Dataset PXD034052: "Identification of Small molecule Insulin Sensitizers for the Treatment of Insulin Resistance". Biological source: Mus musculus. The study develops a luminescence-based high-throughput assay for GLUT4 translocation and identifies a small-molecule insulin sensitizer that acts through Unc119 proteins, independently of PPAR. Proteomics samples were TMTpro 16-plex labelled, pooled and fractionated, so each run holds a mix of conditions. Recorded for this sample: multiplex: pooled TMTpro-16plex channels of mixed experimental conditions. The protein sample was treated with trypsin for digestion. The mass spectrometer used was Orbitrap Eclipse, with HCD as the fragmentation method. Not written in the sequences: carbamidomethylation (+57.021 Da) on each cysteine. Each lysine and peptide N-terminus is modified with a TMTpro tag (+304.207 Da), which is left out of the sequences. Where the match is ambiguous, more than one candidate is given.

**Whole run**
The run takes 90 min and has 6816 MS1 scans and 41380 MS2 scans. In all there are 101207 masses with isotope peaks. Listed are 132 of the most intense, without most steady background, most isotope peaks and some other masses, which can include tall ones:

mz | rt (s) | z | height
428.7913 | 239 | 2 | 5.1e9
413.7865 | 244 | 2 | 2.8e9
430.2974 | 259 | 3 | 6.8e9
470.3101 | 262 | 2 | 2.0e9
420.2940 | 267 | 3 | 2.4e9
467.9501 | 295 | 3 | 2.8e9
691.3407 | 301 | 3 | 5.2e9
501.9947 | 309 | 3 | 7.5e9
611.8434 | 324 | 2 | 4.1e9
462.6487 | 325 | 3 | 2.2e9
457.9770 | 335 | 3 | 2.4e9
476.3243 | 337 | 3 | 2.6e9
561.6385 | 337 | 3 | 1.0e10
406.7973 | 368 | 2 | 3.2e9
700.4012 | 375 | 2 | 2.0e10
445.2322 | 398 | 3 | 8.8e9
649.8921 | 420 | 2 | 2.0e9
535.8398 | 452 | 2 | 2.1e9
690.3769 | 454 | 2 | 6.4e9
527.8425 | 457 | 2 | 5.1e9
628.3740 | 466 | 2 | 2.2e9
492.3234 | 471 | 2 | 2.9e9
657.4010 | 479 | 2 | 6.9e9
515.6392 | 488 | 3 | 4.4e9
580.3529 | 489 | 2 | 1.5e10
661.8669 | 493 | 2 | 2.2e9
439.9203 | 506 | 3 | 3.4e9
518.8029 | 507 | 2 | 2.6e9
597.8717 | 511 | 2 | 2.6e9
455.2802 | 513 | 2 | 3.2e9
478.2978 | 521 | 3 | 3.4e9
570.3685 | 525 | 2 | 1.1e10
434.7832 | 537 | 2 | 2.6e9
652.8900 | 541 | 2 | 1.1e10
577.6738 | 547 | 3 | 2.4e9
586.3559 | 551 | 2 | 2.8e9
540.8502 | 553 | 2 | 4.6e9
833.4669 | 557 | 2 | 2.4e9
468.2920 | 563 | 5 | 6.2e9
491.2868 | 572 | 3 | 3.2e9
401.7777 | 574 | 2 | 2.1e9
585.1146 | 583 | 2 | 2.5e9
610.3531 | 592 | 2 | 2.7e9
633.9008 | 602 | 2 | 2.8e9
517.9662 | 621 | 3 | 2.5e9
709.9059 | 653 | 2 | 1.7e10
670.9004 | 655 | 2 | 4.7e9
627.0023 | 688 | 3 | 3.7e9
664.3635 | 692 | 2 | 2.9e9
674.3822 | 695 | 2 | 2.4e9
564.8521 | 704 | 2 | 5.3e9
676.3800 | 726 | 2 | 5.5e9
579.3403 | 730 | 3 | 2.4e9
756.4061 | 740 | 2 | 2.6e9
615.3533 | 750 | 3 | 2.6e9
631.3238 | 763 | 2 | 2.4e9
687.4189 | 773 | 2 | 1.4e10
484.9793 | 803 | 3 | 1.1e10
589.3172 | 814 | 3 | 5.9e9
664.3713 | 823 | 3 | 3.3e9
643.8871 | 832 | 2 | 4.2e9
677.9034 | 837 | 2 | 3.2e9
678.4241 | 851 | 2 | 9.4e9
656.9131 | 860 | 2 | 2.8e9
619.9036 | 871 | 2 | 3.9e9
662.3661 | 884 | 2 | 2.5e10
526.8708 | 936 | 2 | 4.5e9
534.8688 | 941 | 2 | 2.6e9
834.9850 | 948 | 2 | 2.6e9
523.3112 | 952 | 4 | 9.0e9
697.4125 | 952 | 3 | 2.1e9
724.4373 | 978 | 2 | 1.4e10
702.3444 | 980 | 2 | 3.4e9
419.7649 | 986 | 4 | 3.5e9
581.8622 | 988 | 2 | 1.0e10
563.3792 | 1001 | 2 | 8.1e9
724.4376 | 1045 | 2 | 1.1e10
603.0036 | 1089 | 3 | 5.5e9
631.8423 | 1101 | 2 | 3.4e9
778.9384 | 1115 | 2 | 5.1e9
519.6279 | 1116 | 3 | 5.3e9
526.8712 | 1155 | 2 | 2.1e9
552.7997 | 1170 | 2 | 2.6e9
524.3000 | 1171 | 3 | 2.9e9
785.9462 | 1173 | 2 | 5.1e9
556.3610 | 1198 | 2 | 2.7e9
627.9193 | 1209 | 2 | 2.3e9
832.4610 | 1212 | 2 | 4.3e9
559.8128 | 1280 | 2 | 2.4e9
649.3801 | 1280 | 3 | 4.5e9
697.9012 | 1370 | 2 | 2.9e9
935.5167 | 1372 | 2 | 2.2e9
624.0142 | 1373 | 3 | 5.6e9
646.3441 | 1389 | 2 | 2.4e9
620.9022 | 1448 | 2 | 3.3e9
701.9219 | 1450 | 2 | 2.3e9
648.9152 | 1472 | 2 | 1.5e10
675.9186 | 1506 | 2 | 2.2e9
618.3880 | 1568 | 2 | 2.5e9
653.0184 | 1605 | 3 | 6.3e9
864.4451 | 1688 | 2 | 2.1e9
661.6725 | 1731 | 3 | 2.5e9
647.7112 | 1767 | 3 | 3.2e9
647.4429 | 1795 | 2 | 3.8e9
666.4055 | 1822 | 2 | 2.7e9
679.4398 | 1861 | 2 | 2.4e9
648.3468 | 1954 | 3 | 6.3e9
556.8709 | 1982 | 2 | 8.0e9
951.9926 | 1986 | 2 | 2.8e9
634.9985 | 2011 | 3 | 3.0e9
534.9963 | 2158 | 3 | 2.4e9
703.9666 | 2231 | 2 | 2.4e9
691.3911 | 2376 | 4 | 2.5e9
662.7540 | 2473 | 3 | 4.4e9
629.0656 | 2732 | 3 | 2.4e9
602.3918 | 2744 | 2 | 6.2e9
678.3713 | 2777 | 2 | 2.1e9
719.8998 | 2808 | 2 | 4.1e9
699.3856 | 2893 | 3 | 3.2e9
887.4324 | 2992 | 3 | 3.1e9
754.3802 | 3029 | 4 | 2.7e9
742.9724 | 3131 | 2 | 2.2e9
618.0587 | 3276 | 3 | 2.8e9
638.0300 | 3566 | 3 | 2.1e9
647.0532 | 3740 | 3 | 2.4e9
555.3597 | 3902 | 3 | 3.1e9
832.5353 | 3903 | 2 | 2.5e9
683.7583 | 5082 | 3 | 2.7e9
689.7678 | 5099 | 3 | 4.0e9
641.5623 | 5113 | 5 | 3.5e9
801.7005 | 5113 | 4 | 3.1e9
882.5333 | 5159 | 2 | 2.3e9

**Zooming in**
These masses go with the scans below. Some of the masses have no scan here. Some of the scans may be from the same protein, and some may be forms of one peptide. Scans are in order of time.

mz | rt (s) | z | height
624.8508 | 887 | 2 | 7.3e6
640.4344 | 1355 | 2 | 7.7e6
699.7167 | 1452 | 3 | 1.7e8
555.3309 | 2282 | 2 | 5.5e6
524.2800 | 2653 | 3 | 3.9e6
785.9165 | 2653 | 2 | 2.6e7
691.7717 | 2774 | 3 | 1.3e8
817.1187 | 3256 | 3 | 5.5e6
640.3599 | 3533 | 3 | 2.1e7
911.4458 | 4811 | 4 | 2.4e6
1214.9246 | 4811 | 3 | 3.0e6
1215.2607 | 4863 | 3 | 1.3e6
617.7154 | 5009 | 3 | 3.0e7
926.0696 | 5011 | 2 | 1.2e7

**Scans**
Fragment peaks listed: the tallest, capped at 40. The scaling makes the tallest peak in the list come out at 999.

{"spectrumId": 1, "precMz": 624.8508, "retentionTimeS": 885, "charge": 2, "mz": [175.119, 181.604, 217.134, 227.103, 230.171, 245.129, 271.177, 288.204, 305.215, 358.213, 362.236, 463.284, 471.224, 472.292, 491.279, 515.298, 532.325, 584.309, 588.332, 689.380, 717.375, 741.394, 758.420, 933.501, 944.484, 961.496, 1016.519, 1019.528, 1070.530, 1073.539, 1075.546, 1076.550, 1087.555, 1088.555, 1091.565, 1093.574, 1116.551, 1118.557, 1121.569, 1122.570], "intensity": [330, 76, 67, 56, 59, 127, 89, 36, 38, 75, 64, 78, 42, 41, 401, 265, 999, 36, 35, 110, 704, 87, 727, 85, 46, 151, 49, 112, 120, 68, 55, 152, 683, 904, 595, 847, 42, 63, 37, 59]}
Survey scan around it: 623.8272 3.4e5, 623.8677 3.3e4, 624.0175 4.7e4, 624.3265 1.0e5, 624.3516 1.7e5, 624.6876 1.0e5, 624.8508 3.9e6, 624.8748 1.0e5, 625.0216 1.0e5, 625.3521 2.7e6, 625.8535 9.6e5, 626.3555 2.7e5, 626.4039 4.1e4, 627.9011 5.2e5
ID: GEPEPFLR
Posterior probability: 99%
From: DNA polymerase delta catalytic subunit (Pold1, P52431)
Peak identities:
175.119 → y1
288.204 → y2
532.325 → y4
758.420 → y6
362.236 → b1
491.279 → b2
588.332 → b3
717.375 → b4
961.496 → b6
271.177 → y2-NH3
515.298 → y4-NH3
741.394 → y6-NH3
463.284 → a2
689.380 → a4
933.501 → a6
217.134 → internal-PF-CO
227.103 → internal-EP
245.129 → internal-PF
358.213 → internal-PFL
471.224 → internal-PEPF
584.309 → internal-PEPFL
305.215 → tag ion

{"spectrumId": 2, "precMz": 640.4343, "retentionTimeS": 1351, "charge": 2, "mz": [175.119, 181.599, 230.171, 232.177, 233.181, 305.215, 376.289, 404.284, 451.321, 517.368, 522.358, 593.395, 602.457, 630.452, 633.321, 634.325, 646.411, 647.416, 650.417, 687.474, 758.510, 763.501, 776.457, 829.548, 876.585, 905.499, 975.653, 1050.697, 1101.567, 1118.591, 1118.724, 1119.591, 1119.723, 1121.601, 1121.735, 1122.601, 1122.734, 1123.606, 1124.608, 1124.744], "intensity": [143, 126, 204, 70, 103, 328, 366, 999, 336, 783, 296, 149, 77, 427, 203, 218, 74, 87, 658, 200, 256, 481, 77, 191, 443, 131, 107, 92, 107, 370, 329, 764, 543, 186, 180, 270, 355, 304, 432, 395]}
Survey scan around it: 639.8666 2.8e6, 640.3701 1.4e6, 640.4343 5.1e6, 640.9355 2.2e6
ID: VIIGAAK
Posterior probability: 99%
From: DNA polymerase delta catalytic subunit (Pold1, P52431)
Peak identities:
451.321 → y1
522.358 → y2
593.395 → y3
650.417 → y4
763.501 → y5
876.585 → y6
404.284 → b1
517.368 → b2
630.452 → b3
687.474 → b4
758.510 → b5
829.548 → b6
376.289 → a1
602.457 → a3
305.215 → tag ion

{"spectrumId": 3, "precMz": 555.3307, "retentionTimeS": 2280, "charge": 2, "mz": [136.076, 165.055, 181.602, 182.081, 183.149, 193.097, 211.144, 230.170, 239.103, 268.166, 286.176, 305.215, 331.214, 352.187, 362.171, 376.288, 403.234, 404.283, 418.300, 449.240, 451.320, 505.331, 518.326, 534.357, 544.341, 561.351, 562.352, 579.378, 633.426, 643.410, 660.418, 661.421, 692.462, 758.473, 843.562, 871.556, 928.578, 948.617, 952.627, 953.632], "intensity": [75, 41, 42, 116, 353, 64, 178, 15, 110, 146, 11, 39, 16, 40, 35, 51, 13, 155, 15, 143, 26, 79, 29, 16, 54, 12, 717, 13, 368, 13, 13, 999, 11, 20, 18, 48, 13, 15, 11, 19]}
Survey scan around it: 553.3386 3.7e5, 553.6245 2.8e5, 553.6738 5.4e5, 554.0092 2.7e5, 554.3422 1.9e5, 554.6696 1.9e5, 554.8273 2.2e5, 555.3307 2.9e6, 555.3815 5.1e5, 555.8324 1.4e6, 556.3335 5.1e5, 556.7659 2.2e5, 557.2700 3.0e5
ID: VTGVPLGY
Posterior probability: 99%
From: DNA polymerase delta catalytic subunit (Pold1, P52431)
Peak identities:
182.081 → y1
239.103 → y2
352.187 → y3
449.240 → y4
404.283 → b1
505.331 → b2
562.352 → b3
661.421 → b4
758.473 → b5
871.556 → b6
928.578 → b7
544.341 → b3-H2O
643.410 → b4-H2O
376.288 → a1
534.357 → a3
633.426 → a4
843.562 → a6
183.149 → internal-PL-CO
211.144 → internal-PL
268.166 → internal-PLG
136.076 → immonium Y
305.215 → tag ion

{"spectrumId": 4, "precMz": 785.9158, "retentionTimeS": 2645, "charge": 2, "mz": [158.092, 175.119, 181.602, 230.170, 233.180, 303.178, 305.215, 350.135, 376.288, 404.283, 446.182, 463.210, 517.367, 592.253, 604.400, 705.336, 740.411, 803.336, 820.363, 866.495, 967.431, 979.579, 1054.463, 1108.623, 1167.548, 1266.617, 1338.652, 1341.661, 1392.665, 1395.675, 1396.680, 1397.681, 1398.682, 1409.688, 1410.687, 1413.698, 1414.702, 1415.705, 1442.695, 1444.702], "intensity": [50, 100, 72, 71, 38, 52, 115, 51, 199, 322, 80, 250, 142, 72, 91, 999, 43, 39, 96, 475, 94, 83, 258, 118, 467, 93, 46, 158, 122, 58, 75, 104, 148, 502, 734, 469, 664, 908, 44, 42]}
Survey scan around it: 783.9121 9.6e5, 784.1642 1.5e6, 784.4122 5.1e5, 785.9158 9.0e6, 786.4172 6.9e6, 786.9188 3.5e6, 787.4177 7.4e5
ID: VLSFDIECAGR
Posterior probability: 99%
From: DNA polymerase delta catalytic subunit (Pold1, P52431)
Peak identities:
175.119 → y1
303.178 → y3
463.210 → y4
592.253 → y5
705.336 → y6
820.363 → y7
967.431 → y8
1054.463 → y9
1167.548 → y10
404.283 → b1
517.367 → b2
604.400 → b3
866.495 → b5
979.579 → b6
1108.623 → b7
158.092 → y1-NH3
446.182 → y4-NH3
803.336 → y7-NH3
376.288 → a1
350.135 → internal-SFD
305.215 → tag ion

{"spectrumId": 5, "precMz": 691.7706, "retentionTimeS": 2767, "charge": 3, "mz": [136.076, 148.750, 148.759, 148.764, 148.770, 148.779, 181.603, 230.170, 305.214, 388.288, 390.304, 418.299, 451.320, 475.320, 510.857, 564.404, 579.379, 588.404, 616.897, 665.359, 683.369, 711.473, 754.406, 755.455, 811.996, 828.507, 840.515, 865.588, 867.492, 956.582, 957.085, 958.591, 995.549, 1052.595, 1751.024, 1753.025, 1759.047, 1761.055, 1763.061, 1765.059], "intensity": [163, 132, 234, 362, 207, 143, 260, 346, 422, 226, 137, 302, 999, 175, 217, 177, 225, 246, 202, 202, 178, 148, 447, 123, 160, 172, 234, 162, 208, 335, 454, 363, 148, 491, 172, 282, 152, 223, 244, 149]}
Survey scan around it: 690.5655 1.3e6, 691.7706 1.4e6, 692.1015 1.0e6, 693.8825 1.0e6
ID: LGLKPDEFIK as its M+1 isotope
Posterior probability: 99%
From: DNA polymerase delta catalytic subunit (Pold1, P52431)
Peak identities:
451.320 → y1
564.404 → y2
711.473 → y3
840.515 → y4
1052.595 → y6
418.299 → b1
475.320 → b2
588.404 → b3
510.857 → b4++
616.897 → b6++
390.304 → a1
305.214 → tag ion

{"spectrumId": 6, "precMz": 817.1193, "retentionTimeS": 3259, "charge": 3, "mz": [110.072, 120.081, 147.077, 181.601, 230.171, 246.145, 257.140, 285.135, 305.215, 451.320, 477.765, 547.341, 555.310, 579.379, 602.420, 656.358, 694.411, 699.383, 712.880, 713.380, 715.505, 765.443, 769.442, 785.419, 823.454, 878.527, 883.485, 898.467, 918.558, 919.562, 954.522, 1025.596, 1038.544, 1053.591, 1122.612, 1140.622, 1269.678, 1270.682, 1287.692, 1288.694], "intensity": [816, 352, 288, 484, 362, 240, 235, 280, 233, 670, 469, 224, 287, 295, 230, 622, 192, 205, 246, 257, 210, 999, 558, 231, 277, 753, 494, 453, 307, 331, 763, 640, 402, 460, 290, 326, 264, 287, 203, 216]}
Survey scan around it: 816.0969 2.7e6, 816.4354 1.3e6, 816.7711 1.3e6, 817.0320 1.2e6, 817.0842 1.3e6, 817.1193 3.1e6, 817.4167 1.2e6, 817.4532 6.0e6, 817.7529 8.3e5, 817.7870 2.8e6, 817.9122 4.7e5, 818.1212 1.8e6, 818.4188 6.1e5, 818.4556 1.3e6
ID: SYTLNAVSFHFLGEQK
Posterior probability: 99%
From: DNA polymerase delta catalytic subunit (Pold1, P52431)
Peak identities:
451.320 → y1
579.379 → y2
765.443 → y4
878.527 → y5
1025.596 → y6
555.310 → b2
656.358 → b3
769.442 → b4
883.485 → b5
954.522 → b6
1053.591 → b7
1140.622 → b8
1287.692 → b9
712.880 → b10++
1122.612 → b8-H2O
1269.678 → b9-H2O
257.140 → internal-FH-CO
285.135 → internal-FH
110.072 → immonium H
120.081 → immonium F
305.215 → tag ion
713.380 → b10++ 13C
1270.682 → b9-H2O 13C
1288.694 → b9 13C

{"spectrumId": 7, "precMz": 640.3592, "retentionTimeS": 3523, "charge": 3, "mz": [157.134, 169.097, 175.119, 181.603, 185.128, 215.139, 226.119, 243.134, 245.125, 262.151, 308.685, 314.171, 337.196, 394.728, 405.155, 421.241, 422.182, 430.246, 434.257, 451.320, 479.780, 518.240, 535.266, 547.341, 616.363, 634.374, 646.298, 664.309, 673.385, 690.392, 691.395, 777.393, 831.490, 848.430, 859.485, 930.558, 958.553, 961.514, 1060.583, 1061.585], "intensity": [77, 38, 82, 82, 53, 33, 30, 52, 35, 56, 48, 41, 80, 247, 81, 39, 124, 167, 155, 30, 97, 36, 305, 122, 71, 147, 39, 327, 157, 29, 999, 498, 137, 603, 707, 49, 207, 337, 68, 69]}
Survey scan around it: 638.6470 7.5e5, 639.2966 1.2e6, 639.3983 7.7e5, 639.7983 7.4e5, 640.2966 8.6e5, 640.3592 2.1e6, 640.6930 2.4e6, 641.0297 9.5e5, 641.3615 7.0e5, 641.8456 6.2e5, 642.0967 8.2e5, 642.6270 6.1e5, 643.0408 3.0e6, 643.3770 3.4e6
ID: ELSGPAVLAIELCSR
Posterior probability: 99%
From: DNA polymerase delta catalytic subunit (Pold1, P52431)
Peak identities:
175.119 → y1
262.151 → y2
422.182 → y3
535.266 → y4
664.309 → y5
777.393 → y6
848.430 → y7
961.514 → y8
1060.583 → y9
434.257 → b1
547.341 → b2
634.374 → b3
691.395 → b4
859.485 → b6
958.553 → b7
245.125 → y2-NH3
405.155 → y3-NH3
518.240 → y4-NH3
646.298 → y5-H2O
616.363 → b3-H2O
673.385 → b4-H2O
831.490 → a6
930.558 → a7
157.134 → internal-LA-CO
169.097 → internal-PA
185.128 → internal-LA
215.139 → internal-IE-CO
226.119 → internal-GPA
243.134 → internal-IE
314.171 → internal-AIE
1061.585 → y9 13C

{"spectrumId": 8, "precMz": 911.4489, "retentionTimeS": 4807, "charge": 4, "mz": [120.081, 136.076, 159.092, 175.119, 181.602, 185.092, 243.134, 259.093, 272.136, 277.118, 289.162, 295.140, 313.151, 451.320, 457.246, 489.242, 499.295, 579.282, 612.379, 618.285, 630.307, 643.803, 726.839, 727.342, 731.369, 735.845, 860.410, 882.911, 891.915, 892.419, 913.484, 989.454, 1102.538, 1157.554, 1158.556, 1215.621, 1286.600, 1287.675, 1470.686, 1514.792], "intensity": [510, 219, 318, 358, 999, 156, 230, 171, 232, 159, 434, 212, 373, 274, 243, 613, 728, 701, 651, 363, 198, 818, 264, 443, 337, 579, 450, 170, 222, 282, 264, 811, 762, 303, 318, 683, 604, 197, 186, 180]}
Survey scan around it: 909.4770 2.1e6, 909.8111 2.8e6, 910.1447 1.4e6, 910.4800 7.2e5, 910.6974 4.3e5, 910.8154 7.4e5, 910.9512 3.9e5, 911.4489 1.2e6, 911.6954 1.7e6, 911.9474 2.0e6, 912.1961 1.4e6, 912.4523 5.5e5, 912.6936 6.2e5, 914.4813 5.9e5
ID: GHLWDEDEPSPSQFEANLALLEEIEAENR
Posterior probability: 99%
From: DNA polymerase delta catalytic subunit (Pold1, P52431)
Peak identities:
175.119 → y1
289.162 → y2
489.242 → y4
618.285 → y5
731.369 → y6
860.410 → y7
989.454 → y8
1102.538 → y9
1215.621 → y10
499.295 → b2
612.379 → b3
913.484 → b5
457.246 → b5++
1157.554 → b7
579.282 → b7++
1286.600 → b8
643.803 → b8++
1470.686 → b10
735.845 → b10++
891.915 → b13++
272.136 → y2-NH3
726.839 → b10-H2O++
882.911 → b13-H2O++
185.092 → internal-PS
243.134 → internal-LE
259.093 → internal-EE
277.118 → internal-FE
295.140 → internal-PSQ-H2O
313.151 → internal-PSQ
120.081 → immonium F
159.092 → immonium W
727.342 → b10-H2O++ 13C
892.419 → b13++ 13C
1158.556 → b7 13C

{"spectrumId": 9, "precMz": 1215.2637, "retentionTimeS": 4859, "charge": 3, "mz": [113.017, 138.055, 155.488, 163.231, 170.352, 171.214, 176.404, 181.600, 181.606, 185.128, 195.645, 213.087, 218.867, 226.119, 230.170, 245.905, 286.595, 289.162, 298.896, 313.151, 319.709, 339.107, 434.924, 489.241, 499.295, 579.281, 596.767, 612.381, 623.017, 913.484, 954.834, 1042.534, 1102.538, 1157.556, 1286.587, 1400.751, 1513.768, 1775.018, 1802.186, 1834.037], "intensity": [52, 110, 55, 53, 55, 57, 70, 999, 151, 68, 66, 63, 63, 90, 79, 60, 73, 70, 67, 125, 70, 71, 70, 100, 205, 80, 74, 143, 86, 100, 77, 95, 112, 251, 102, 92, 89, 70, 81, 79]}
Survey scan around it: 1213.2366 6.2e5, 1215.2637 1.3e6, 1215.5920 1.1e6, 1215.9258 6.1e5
ID: GHLWDEDEPSPSQFEANLALLEEIEAENR as its M+1 isotope
Posterior probability: 90%
From: DNA polymerase delta catalytic subunit (Pold1, P52431)
Peak identities:
289.162 → y2
489.241 → y4
1102.538 → y9
499.295 → b2
612.381 → b3
913.484 → b5
1042.534 → b6
1157.556 → b7
579.281 → b7++
1286.587 → b8
313.151 → internal-PSQ

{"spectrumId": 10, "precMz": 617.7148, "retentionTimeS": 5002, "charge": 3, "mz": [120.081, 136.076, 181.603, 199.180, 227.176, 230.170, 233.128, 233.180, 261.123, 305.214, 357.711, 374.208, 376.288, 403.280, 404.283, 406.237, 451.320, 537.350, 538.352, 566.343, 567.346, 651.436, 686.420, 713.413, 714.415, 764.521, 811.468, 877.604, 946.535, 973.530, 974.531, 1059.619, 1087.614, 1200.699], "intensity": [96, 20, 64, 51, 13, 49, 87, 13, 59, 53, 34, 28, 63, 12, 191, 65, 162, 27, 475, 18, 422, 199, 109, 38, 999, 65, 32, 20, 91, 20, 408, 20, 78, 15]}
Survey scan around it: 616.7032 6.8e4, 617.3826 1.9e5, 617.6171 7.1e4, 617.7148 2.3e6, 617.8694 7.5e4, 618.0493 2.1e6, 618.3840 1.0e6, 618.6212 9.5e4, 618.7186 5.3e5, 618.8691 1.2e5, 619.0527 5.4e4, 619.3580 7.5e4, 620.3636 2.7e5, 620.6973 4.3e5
ID: VYFPYLLISK
Posterior probability: 99%
From: DNA polymerase delta catalytic subunit (Pold1, P52431)
Peak identities:
451.320 → y1
538.352 → y2
651.436 → y3
764.521 → y4
877.604 → y5
404.283 → b1
567.346 → b2
714.415 → b3
811.468 → b4
974.531 → b5
1087.614 → b6
1200.699 → b7
376.288 → a1
686.420 → a3
946.535 → a5
1059.619 → a6
199.180 → internal-LL-CO
227.176 → internal-LL
233.128 → internal-PY-CO
261.123 → internal-PY
374.208 → internal-PYL
120.081 → immonium F
136.076 → immonium Y
305.214 → tag ion

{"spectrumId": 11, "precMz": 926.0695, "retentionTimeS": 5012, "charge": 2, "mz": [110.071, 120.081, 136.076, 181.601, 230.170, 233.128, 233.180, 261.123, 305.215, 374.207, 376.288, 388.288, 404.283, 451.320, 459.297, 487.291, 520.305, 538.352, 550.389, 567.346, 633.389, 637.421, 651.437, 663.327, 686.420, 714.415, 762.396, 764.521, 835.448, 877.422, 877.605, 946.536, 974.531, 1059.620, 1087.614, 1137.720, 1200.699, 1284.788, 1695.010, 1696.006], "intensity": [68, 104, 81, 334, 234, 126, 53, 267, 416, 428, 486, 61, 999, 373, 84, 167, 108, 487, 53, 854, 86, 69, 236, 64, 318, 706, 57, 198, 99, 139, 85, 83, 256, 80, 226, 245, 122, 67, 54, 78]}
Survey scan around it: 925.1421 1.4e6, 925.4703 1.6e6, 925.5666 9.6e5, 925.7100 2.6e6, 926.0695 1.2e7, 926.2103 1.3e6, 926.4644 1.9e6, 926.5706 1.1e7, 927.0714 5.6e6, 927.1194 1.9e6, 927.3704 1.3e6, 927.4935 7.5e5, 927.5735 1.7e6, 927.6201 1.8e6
The same neutral mass as scan 10, in a different charge state and at about the same time. The peaks in common include that scan's b5, b6, b7, y1, y2, y3, y4 and y5.
ID: VYFPYLLISK
Posterior probability: 99%
From: DNA polymerase delta catalytic subunit (Pold1, P52431)
Peak identities:
451.320 → y1
538.352 → y2
651.437 → y3
764.521 → y4
877.605 → y5
1137.720 → y7
1284.788 → y8
404.283 → b1
567.346 → b2
714.415 → b3
974.531 → b5
1087.614 → b6
1200.699 → b7
376.288 → a1
686.420 → a3
946.536 → a5
1059.620 → a6
233.128 → internal-PY-CO
261.123 → internal-PY
374.207 → internal-PYL
487.291 → internal-PYLL
120.081 → immonium F
136.076 → immonium Y
305.215 → tag ion

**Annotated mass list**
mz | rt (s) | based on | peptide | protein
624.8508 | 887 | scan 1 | GEPEPFLR | Pold1
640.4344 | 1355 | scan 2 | VIIGAAK | Pold1
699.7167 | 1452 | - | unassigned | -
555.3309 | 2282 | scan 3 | VTGVPLGY | Pold1
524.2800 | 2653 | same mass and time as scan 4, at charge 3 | VLSFDIECAGR | Pold1
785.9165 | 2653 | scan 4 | VLSFDIECAGR | Pold1
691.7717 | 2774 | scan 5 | LGLKPDEFIK as its M+1 isotope | Pold1
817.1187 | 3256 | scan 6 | SYTLNAVSFHFLGEQK | Pold1
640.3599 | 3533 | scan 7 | ELSGPAVLAIELCSR | Pold1
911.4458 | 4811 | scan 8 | GHLWDEDEPSPSQFEANLALLEEIEAENR | Pold1
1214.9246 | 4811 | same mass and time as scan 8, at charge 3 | GHLWDEDEPSPSQFEANLALLEEIEAENR | Pold1
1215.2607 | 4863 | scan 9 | GHLWDEDEPSPSQFEANLALLEEIEAENR as its M+1 isotope | Pold1
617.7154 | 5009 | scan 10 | VYFPYLLISK | Pold1
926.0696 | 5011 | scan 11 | VYFPYLLISK | Pold1

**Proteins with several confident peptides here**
- Scans 1, 2, 3, 4, 5, 6, 7, 8, 9, 10 and 11: 9 peptides of DNA polymerase delta catalytic subunit (Pold1, P52431). These scans cover residues 20-48, 179-193, 310-320, 343-350, 469-484, 536-543, 628-637, 795-804 and 923-929 of its 1105 residues.